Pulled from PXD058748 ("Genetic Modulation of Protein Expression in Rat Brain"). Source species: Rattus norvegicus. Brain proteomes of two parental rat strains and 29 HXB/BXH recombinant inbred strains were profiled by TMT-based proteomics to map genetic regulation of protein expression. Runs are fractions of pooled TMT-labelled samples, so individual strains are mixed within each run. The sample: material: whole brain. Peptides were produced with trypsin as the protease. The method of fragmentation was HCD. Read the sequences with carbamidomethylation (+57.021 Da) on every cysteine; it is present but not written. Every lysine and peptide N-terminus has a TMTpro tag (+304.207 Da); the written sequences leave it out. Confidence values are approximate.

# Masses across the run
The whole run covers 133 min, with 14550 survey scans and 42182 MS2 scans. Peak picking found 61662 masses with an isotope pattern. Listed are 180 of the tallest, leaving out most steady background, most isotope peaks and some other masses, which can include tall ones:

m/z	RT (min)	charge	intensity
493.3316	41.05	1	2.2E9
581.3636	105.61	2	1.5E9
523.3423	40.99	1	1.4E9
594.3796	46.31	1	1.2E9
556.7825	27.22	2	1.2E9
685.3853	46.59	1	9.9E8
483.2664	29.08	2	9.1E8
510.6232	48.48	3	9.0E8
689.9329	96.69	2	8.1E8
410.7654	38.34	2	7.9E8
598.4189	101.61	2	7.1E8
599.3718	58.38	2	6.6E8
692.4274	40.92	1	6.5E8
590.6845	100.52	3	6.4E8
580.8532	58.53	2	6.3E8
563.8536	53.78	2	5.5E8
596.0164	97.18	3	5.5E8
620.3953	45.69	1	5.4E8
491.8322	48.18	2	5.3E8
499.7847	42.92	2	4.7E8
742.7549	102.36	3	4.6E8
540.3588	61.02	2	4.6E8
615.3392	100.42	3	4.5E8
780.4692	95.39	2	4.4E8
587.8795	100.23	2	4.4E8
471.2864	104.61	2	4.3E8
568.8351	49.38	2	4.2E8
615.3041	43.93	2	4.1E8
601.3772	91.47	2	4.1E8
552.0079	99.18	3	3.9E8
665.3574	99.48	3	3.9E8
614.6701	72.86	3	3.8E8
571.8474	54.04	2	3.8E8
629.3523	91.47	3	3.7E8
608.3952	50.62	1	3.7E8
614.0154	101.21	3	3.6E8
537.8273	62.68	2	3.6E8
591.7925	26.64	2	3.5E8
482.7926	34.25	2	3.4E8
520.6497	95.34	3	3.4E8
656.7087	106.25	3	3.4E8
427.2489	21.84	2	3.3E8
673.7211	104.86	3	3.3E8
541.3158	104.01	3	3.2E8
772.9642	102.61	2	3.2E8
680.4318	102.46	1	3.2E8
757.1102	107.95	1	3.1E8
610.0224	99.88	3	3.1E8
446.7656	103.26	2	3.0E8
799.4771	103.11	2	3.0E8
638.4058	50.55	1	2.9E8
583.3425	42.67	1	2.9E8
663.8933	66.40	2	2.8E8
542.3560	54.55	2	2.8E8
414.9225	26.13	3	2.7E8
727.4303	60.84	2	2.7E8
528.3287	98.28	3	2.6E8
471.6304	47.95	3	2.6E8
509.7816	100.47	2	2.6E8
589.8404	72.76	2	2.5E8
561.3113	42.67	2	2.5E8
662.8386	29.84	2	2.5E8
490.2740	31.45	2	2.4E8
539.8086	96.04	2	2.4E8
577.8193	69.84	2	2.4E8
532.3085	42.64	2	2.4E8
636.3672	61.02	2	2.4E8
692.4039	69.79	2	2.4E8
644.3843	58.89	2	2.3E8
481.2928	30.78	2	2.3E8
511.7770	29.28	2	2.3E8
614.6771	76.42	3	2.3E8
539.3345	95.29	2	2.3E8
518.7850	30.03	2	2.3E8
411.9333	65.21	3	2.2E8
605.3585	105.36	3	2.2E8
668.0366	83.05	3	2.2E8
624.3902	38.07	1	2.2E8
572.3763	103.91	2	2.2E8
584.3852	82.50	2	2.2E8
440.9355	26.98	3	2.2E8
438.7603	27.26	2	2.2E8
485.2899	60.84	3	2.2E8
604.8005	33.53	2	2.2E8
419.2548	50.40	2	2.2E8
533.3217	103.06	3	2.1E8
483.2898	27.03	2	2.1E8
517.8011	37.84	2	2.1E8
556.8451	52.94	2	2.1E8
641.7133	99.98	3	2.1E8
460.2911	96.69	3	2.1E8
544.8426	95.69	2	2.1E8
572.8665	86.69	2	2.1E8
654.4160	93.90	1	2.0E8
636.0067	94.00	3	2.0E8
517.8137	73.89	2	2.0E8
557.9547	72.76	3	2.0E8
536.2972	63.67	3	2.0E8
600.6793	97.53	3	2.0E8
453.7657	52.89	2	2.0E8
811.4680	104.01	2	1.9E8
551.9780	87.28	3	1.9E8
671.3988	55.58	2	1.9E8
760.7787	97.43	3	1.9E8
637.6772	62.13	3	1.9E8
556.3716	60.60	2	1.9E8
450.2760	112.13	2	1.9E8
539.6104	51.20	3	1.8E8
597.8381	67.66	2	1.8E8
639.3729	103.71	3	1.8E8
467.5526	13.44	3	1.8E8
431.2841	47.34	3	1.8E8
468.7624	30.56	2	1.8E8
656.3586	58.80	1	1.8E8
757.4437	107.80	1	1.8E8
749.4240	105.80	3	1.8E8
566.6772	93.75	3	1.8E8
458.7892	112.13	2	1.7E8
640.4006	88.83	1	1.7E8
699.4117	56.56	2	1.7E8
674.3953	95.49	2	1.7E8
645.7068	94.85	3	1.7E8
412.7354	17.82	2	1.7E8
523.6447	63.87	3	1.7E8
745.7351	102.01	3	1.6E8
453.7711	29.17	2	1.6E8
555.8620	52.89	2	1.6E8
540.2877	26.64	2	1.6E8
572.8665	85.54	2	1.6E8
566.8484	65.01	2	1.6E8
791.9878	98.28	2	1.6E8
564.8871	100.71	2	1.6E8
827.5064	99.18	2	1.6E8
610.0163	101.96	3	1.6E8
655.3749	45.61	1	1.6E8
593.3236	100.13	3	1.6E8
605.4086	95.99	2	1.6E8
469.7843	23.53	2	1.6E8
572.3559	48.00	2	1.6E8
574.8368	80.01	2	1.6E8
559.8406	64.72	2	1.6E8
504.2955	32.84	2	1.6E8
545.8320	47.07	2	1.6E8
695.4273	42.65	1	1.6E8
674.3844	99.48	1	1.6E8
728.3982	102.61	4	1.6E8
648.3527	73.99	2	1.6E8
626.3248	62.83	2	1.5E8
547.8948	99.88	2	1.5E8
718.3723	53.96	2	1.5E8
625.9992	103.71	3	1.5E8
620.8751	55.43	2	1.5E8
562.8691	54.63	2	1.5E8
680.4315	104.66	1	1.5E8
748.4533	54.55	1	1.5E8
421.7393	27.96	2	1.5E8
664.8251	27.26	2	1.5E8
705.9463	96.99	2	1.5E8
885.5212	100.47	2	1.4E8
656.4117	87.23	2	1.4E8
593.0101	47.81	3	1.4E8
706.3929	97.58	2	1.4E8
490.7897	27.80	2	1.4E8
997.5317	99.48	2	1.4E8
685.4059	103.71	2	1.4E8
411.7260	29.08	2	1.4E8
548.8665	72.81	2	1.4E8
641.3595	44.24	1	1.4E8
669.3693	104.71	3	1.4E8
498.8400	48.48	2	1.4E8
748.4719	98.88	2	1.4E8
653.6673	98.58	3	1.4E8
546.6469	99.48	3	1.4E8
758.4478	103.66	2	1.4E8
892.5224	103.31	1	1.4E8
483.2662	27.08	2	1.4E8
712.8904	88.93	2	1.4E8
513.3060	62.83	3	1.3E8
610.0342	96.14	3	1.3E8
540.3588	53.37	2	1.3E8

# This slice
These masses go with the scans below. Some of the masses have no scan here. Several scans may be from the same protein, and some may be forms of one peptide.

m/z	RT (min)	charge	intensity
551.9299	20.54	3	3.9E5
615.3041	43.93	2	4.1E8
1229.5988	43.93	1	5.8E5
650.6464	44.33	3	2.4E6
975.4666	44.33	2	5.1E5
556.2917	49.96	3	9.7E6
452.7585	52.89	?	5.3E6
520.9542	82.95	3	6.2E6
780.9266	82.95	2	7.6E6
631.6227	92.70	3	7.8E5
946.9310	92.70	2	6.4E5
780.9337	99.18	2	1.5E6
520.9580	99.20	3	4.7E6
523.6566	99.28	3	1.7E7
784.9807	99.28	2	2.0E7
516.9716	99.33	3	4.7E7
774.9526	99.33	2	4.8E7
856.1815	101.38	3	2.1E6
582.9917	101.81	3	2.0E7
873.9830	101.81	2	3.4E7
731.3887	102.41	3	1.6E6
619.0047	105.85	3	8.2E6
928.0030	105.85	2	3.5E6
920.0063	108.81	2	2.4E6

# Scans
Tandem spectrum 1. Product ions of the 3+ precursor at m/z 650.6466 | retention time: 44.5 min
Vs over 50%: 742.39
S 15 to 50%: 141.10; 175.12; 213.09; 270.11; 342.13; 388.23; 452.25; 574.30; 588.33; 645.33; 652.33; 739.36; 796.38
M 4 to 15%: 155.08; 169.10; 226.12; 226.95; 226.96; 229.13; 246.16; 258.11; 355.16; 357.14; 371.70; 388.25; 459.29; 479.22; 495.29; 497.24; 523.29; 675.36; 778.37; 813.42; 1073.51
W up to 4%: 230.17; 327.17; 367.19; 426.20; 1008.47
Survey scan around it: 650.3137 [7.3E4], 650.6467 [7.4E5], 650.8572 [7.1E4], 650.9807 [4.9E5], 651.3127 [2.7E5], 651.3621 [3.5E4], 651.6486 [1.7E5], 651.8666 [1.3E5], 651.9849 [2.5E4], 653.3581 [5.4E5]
Putative peptide: M[Oxidation]AESGPDEAPAGEAAAR
Confidence in the match: very strong
From: Oxidation resistance protein 1 (Oxr1, Q4V8B0)
Peak labels:
742.39	y8+
213.09	int. PD
175.12	y1+
452.25	b1+
270.11	int. GPD
574.30	y6+
645.33	y7+
796.38	b5+
388.23	y4+
141.10	int. AP-CO
342.13	int. PDE
588.33	b3-CH4SO+
739.36	b4+
652.33	b3+
523.29	b2+
355.16	int. PAGE
778.37	b5-H2O+
155.08	int. GP
813.42	y9+
258.11	int. AGE
459.29	b2-CH4SO+
675.36	b4-CH4SO+
371.70	y8++
169.10	int. AP
357.14	int. SGPD
226.12	int. PAG
1073.51	b8-CH4SO+
497.24	int. PAGEAA
229.13	y2-NH3+
246.16	y2+
495.29	a2+
426.20	int. PAGEA
1008.47	b7+

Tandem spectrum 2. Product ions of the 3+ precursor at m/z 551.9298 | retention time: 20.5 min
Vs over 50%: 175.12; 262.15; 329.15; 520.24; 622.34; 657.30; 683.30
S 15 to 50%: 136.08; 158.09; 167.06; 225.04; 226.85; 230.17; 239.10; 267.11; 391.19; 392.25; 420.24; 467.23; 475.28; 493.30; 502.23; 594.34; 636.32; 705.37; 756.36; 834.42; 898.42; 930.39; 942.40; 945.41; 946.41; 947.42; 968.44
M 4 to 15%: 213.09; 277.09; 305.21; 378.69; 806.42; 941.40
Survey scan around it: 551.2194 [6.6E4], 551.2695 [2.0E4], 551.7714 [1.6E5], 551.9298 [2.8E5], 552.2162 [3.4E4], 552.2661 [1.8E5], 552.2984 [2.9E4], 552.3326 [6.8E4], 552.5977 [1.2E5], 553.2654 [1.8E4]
Putative peptide: STEM[Oxidation]EVHEESR
Confidence in the match: very strong
From: Phosphatase and actin regulator 2 (Phactr2, P62025)
Peak labels:
657.30	y5+
175.12	y1+
262.15	y2+
622.34	b3+
520.24	y4+
329.15	y5++
834.42	b5-CH4SO+
392.25	b1+
391.19	y3+
493.30	b2+
756.36	y6+
267.11	int. HE
705.37	b4-CH4SO+
158.09	y1-NH3+
475.28	b2-H2O+
898.42	b5+
968.44	y8-CH4SO+
502.23	y4-H2O+
594.34	a3+
378.69	y6++
305.21	tag ion
277.09	int. EM[Oxidation]

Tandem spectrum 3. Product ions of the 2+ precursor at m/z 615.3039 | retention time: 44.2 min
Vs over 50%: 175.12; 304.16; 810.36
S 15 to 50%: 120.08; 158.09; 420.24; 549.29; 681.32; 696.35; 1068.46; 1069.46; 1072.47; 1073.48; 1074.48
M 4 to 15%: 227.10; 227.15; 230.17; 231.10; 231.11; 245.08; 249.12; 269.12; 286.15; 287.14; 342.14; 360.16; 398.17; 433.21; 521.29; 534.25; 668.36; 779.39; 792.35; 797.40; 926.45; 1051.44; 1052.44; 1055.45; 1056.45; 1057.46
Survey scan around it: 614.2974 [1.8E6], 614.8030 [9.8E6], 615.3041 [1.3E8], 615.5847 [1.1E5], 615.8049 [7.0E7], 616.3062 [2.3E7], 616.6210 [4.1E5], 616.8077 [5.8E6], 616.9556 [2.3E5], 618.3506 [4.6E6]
Putative peptide: DEFTEER
Confidence in the match: very strong
From: Succinate dehydrogenase [ubiquinone] iron-sulfur subunit, mitochondrial (Sdhb, P21913)
Peak labels:
175.12	y1+
304.16	y2+
810.36	y6+
549.29	b2+
681.32	y5+
158.09	y1-NH3+
696.35	b3+
420.24	b1+
120.08	imm F
287.14	y2-NH3+
231.10	int. TE
779.39	b4-H2O+
792.35	y6-H2O+
231.11	int. FT-H2O
668.36	a3+
433.21	y3+
926.45	b5+
249.12	int. FT
534.25	y4+
521.29	a2+
286.15	y2-H2O+
797.40	b4+

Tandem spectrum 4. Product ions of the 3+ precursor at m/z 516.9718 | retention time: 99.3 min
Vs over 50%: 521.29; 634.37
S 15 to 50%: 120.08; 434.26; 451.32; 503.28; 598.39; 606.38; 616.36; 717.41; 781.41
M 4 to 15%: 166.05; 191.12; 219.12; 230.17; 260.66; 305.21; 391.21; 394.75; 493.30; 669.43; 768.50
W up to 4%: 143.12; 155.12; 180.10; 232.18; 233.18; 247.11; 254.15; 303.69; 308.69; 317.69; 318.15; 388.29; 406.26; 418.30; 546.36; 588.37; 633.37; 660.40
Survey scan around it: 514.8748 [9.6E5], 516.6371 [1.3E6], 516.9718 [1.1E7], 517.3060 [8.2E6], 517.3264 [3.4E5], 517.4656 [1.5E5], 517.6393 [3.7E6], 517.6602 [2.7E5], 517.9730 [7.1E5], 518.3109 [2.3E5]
Putative peptide: ESIM[Oxidation]VAFK
Confidence in the match: very strong
From: Aquaporin-4 (Aqp4, P47863)
Peak labels:
634.37	b3+
521.29	b2+
451.32	y1+
598.39	y2+
781.41	b4+
120.08	imm F
434.26	b1+
606.38	a3+
503.28	b2-H2O+
616.36	b3-H2O+
717.41	b4-CH4SO+
669.43	y3+
305.21	tag ion
219.12	int. M[Oxidation]V-CO
493.30	a2+
768.50	y4+
247.11	int. M[Oxidation]V
406.26	a1+
318.15	int. M[Oxidation]VA

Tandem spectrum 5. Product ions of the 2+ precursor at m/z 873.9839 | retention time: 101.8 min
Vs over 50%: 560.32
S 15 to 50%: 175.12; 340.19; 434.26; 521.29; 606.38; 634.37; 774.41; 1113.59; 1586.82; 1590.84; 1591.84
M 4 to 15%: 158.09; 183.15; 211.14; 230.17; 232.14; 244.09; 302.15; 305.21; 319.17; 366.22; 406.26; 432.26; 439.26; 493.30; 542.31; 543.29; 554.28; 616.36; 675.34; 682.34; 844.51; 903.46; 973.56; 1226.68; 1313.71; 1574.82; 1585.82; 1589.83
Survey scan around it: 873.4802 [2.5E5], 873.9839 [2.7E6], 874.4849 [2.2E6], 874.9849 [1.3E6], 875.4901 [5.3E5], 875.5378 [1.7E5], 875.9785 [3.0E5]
Putative peptide: ESLPIEVDQLSGR
Confidence in the match: very strong
From: Oxidation resistance protein 1 (Oxr1, Q4V8B0)
Peak labels:
560.32	y5+
634.37	b3+
521.29	b2+
1113.59	y10+
434.26	b1+
774.41	y7+
340.19	int. PIE
175.12	y1+
606.38	a3+
543.29	y5-NH3+
542.31	y5-H2O+
1313.71	y12+
554.28	int. PIEVD
158.09	y1-NH3+
973.56	b6+
406.26	a1+
183.15	int. LP-CO
319.17	y3+
439.26	int. PIEV
844.51	b5+
302.15	y3-NH3+
432.26	y4+
211.14	int. LP
616.36	b3-H2O+
675.34	y6+
682.34	int. PIEVDQ
1226.68	y11+
493.30	a2+
244.09	int. DQ
903.46	y8+
232.14	y2+
305.21	tag ion

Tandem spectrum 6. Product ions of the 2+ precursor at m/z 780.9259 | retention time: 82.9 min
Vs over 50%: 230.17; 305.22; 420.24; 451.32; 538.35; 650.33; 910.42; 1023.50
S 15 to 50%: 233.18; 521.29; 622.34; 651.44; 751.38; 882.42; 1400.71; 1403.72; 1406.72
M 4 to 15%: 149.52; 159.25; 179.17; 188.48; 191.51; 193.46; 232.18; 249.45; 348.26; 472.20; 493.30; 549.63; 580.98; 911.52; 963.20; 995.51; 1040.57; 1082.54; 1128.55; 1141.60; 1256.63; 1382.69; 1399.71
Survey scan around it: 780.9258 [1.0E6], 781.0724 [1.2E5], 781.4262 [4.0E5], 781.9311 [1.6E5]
Putative peptide: DTEEMLSK
Confidence in the match: very strong
From: Charged multivesicular body protein 4B (Chmp4b, A0A8I5ZP83)
Peak labels:
910.42	b5+
420.24	b1+
538.35	y2+
305.22	tag ion
451.32	y1+
1023.50	b6+
650.33	b3+
521.29	b2+
651.44	y3+
882.42	a5+
622.34	a3+
995.51	a6+
911.52	y5+
493.30	a2+
1040.57	y6+

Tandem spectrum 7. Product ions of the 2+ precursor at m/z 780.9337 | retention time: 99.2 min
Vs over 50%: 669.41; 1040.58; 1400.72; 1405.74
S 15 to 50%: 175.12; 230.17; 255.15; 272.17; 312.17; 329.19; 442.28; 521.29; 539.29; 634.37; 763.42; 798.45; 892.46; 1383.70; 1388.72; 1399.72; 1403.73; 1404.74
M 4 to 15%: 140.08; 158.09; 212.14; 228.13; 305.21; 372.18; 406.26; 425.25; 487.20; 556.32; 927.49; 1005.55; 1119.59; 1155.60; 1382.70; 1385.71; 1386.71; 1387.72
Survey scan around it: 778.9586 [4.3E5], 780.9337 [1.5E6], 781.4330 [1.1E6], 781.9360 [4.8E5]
Putative peptide: TDLEELNLGPR
Confidence in the match: very strong
From: Arfaptin-1 (Arfip1, Q9JHU5)
Peak labels:
1040.58	y9+
669.41	y6+
255.15	y2-NH3+
892.46	b5+
798.45	y7+
521.29	b2+
312.17	y3-NH3+
272.17	y2+
329.19	y3+
763.42	b4+
442.28	y4+
175.12	y1+
539.29	y5-NH3+
634.37	b3+
1155.60	y10+
556.32	y5+
1005.55	b6+
305.21	tag ion
425.25	y4-NH3+
1119.59	b7+
228.13	int. LN
927.49	y8+
406.26	b1+
372.18	int. LEE
158.09	y1-NH3+
487.20	int. DLEE

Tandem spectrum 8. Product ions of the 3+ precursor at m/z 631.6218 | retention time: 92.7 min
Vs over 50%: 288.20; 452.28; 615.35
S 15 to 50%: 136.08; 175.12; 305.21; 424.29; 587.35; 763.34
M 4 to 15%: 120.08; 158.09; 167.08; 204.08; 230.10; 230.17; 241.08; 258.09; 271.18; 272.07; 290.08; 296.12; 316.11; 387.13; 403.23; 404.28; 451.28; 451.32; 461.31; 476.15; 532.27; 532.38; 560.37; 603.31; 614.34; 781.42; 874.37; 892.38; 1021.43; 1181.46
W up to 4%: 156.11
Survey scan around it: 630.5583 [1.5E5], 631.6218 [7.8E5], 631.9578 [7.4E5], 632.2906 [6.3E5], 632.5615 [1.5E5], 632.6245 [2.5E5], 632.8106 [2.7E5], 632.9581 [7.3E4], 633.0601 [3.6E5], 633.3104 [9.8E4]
Putative peptide: FYPCEECAEDIR
Confidence in the match: very strong
From: FAD-linked sulfhydryl oxidase ALR (Gfer, Q63042)
Peak labels:
288.20	y2+
452.28	b1+
615.35	b2+
136.08	imm Y
175.12	y1+
587.35	a2+
424.29	a1+
305.21	tag ion
763.34	y6+
603.31	y5+
230.10	int. PC-CO
892.38	y7+
258.09	int. PC
1021.43	y8+
403.23	y3+
290.08	int. CE
271.18	y2-NH3+
387.13	int. PCE
532.27	y4+
158.09	y1-NH3+
272.07	int. CE-H2O
1181.46	y9+
316.11	int. AED
874.37	y7-H2O+
120.08	imm F
476.15	int. CAED

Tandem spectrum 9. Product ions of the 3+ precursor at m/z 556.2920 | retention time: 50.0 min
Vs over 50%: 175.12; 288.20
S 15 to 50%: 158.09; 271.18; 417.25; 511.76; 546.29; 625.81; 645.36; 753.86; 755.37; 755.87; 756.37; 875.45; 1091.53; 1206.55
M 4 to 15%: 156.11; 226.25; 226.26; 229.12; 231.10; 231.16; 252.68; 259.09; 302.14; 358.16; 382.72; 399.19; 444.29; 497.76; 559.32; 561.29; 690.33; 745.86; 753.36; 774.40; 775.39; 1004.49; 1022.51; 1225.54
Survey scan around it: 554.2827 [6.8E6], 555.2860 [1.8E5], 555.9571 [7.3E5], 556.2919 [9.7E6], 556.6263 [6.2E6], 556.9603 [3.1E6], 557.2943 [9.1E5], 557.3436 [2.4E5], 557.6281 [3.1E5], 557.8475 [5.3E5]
Putative peptide: RDSETEVEELR
Confidence in the match: very strong
From: Oxidation resistance protein 1 (Oxr1, Q4V8B0)
Peak labels:
288.20	y2+
175.12	y1+
158.09	y1-NH3+
511.76	b6++
645.36	y5+
875.45	y7+
625.81	b8++
546.29	y4+
1091.53	y9+
271.18	y2-NH3+
417.25	y3+
1206.55	y10+
559.32	b2-NH3+
774.40	y6+
775.39	b4-NH3+
561.29	b7++
231.10	int. ET
1022.51	b6+
358.16	int. EVE
690.33	b9++
1004.49	y8+
259.09	int. EE
229.12	int. EV
231.16	b1++

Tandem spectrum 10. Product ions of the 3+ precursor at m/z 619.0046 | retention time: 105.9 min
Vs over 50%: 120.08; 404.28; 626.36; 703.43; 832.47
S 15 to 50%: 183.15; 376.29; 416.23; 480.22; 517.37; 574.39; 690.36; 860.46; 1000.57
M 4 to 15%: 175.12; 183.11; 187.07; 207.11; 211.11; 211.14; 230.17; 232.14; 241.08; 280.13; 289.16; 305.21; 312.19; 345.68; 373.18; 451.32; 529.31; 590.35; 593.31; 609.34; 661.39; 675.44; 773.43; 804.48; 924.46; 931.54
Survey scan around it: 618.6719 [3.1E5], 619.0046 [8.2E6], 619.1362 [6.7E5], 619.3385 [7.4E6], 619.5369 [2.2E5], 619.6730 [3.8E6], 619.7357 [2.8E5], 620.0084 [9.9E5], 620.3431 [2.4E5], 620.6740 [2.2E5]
Putative peptide: VLGEEVSFPLTM[Oxidation]GR
Confidence in the match: very strong
From: cGMP-dependent 3',5'-cyclic phosphodiesterase (Pde2a, Q01062)
Peak labels:
626.36	y6-CH4SO+
120.08	imm F
404.28	b1+
703.43	b4+
832.47	b5+
517.37	b2+
574.39	b3+
860.46	y8-CH4SO+
690.36	y6+
183.15	int. PL-CO
376.29	a1+
480.22	y4+
1000.57	b7-H2O+
416.23	y4-CH4SO+
773.43	y7-CH4SO+
529.31	y5-CH4SO+
187.07	int. GE
675.44	a4+
305.21	tag ion
593.31	y5+
804.48	a5+
211.14	int. PL
345.68	y6++
175.12	y1+
232.14	y2+
312.19	int. PLT
931.54	b6+
924.46	y8+

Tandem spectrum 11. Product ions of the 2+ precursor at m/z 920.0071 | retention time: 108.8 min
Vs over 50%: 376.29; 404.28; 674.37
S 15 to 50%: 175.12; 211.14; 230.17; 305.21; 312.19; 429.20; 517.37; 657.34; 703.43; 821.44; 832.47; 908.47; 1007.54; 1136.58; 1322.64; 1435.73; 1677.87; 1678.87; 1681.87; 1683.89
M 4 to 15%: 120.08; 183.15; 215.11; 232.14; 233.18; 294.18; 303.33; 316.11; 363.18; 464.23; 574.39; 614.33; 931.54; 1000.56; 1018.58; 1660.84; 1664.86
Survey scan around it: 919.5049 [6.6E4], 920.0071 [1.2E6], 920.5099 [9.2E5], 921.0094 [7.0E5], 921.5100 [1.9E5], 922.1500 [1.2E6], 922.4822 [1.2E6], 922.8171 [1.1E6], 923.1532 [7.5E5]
Relative to scan 10, the neutral mass is about 15.99 Da lighter. Shared peaks include scan 10's b1+, b2+, b3+, b4+, b5+, b6+, y1+ and y2+. Moved by the same mass: that scan's y4+ to 464.23, y6+ to 674.37, y8+ to 908.47.
Putative peptide: VLGEEVSFPLTMGR
Confidence in the match: very strong
From: cGMP-dependent 3',5'-cyclic phosphodiesterase (Pde2a, Q01062)
Peak labels:
404.28	b1+
376.29	a1+
674.37	y6+
1435.73	y13+
175.12	y1+
305.21	tag ion
1322.64	y12+
1007.54	y9+
832.47	b5+
312.19	int. PLT
657.34	y6-NH3+
908.47	y8+
821.44	y7+
1136.58	y10+
211.14	int. PL
703.43	b4+
517.37	b2+
429.20	int. LGEE
120.08	imm F
1018.58	b7+
1000.56	b7-H2O+
183.15	int. PL-CO
464.23	y4+
363.18	y3+
931.54	b6+
215.11	y2-NH3+
294.18	int. PLT-H2O
574.39	b3+
316.11	int. GEE
232.14	y2+

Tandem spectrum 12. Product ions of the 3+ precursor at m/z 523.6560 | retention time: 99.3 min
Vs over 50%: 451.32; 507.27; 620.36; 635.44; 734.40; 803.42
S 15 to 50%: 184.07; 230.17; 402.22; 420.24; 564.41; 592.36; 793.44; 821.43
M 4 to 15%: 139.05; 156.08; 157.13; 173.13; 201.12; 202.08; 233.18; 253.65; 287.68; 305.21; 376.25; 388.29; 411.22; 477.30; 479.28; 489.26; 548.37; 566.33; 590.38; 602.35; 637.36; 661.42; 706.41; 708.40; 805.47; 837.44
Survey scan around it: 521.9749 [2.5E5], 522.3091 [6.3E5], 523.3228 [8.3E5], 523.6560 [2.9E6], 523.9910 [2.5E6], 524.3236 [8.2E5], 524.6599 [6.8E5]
Putative peptide: DSLNSIALK
Confidence in the match: very strong
From: Oxidation resistance protein 1 (Oxr1, Q4V8B0)
Peak labels:
451.32	y1+
507.27	b2+
620.36	b3+
734.40	b4+
635.44	y3+
803.42	b5-H2O+
564.41	y2+
821.43	b5+
420.24	b1+
184.07	int. NS-H2O
592.36	a3+
793.44	a5+
489.26	b2-H2O+
305.21	tag ion
173.13	int. SL-CO
202.08	int. NS
602.35	b3-H2O+
479.28	a2+
706.41	a4+
201.12	int. SL

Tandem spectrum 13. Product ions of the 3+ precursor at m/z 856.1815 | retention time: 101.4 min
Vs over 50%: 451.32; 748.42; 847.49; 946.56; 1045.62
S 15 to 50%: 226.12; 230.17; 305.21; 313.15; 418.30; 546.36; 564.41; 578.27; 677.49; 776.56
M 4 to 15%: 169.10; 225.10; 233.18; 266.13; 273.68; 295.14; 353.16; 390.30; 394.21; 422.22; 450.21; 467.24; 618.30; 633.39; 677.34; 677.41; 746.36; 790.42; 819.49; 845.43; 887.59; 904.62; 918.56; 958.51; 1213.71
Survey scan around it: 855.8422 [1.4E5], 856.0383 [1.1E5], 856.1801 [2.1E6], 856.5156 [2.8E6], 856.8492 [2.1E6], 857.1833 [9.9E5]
Putative peptide: LQSDVVVPAPQSHQVLIK
Confidence in the match: very strong
From: Quinone oxidoreductase (Cryz, Q6AYT0)
Peak labels:
748.42	b4+
847.49	b5+
946.56	b6+
451.32	y1+
1045.62	b7+
677.49	y3+
564.41	y2+
418.30	b1+
776.56	y4+
226.12	int. PQ
546.36	b2+
578.27	int. PQSHQ
305.21	tag ion
313.15	int. PQS
225.10	int. SH
677.34	int. PQSHQV
353.16	int. QSH
904.62	y5+
390.30	a1+
266.13	int. HQ
819.49	a5+
677.41	y9++
450.21	int. PQSH
618.30	int. PAPQSH
169.10	int. PA
633.39	b3+
918.56	a6+
295.14	int. PQS-H2O
887.59	y5-NH3+
394.21	int. PAPQ
1213.71	b9+

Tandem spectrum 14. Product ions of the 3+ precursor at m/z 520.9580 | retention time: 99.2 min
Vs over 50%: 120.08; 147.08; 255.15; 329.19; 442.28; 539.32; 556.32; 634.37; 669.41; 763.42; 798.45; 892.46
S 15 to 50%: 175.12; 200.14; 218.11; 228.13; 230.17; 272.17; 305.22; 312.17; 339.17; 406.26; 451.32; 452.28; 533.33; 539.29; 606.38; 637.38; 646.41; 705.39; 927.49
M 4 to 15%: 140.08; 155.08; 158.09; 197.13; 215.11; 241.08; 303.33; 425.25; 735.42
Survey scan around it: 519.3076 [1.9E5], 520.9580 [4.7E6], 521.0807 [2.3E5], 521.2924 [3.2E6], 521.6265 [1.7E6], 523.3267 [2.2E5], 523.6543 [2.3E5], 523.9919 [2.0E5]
The same neutral mass as scan 7, in a different charge state and at about the same time. Recurring here: that scan's y1+, y2+, y3+, y4+, y5+, y6+, y7+ and y8+.
Putative peptide: TDLEELNLGPR
Confidence in the match: very strong
From: Arfaptin-1 (Arfip1, Q9JHU5)
Peak labels:
556.32	y5+
329.19	y3+
763.42	b4+
634.37	b3+
255.15	y2-NH3+
892.46	b5+
442.28	y4+
669.41	y6+
798.45	y7+
175.12	y1+
312.17	y3-NH3+
272.17	y2+
539.29	y5-NH3+
228.13	int. LN
406.26	b1+
606.38	a3+
200.14	int. LN-CO
305.22	tag ion
927.49	y8+
155.08	int. GP
158.09	y1-NH3+
735.42	a4+
425.25	y4-NH3+

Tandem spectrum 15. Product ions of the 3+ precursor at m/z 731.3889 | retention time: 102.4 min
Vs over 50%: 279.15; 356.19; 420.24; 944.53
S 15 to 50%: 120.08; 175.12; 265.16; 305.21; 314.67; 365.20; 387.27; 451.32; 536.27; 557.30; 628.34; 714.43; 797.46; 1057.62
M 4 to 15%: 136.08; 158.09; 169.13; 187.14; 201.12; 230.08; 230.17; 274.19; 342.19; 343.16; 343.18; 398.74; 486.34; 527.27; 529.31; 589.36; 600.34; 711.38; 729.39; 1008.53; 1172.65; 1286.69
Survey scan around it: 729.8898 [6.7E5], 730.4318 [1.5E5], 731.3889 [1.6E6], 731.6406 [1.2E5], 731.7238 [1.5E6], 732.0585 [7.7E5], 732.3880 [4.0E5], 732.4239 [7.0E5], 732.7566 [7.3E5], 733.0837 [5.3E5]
Putative peptide: DHATLNDIFM[Oxidation]NNVIVR
Confidence in the match: very strong
From: SLIT-ROBO Rho GTPase activating protein 3 (Srgap3, A0A8I6GHT9)
Peak labels:
279.15	b2++
356.19	b4-H2O++
420.24	b1+
944.53	y8-CH4SO+
314.67	b3++
365.20	b4++
557.30	b2+
175.12	y1+
536.27	b7++
120.08	imm F
797.46	y7-CH4SO+
628.34	b3+
714.43	y6+
305.21	tag ion
1057.62	y9-CH4SO+
387.27	y3+
1286.69	y11-CH4SO+
529.31	a2+
274.19	y2+
1172.65	y10-CH4SO+
729.39	b4+
230.08	int. ND
527.27	b7-H2O++
486.34	y4+
343.16	int. LND
1008.53	y8+
600.34	a3+
711.38	b4-H2O+
158.09	y1-NH3+

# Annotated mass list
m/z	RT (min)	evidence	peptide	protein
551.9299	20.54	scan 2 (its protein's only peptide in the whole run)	STEM[Oxidation]EVHEESR	Phactr2 (rests on one peptide)
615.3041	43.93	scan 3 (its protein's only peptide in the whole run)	DEFTEER	Sdhb (rests on one peptide)
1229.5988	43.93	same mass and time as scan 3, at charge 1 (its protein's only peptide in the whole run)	DEFTEER	Sdhb (rests on one peptide)
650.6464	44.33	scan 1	M[Oxidation]AESGPDEAPAGEAAAR	Oxr1
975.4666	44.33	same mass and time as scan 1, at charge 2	M[Oxidation]AESGPDEAPAGEAAAR	Oxr1
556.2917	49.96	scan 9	RDSETEVEELR	Oxr1
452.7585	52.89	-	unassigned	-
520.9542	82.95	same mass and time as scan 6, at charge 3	DTEEMLSK	Chmp4b
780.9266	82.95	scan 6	DTEEMLSK	Chmp4b
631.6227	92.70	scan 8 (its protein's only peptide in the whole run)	FYPCEECAEDIR	Gfer (rests on one peptide)
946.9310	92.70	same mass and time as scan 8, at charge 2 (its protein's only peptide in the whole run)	FYPCEECAEDIR	Gfer (rests on one peptide)
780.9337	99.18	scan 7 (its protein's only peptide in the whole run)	TDLEELNLGPR	Arfip1 (rests on one peptide)
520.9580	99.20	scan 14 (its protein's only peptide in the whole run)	TDLEELNLGPR	Arfip1 (rests on one peptide)
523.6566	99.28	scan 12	DSLNSIALK	Oxr1
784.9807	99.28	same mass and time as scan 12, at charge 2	DSLNSIALK	Oxr1
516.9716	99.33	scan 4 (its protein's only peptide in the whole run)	ESIM[Oxidation]VAFK	Aqp4 (rests on one peptide)
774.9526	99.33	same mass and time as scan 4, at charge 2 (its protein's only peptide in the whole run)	ESIM[Oxidation]VAFK	Aqp4 (rests on one peptide)
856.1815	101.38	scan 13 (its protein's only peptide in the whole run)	LQSDVVVPAPQSHQVLIK	Cryz (rests on one peptide)
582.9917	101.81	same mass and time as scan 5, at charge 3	ESLPIEVDQLSGR	Oxr1
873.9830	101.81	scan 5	ESLPIEVDQLSGR	Oxr1
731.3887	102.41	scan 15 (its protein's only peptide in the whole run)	DHATLNDIFM[Oxidation]NNVIVR	Srgap3 (rests on one peptide)
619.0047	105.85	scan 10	VLGEEVSFPLTM[Oxidation]GR	Pde2a
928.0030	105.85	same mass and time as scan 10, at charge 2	VLGEEVSFPLTM[Oxidation]GR	Pde2a
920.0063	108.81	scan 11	VLGEEVSFPLTMGR	Pde2a

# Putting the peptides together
- Scans 1, 5, 9 and 12: 4 peptides of Oxidation resistance protein 1 (Oxr1, Q4V8B0). These scans cover residues 99-107, 277-289, 486-496 and 626-642 of its 839 residues.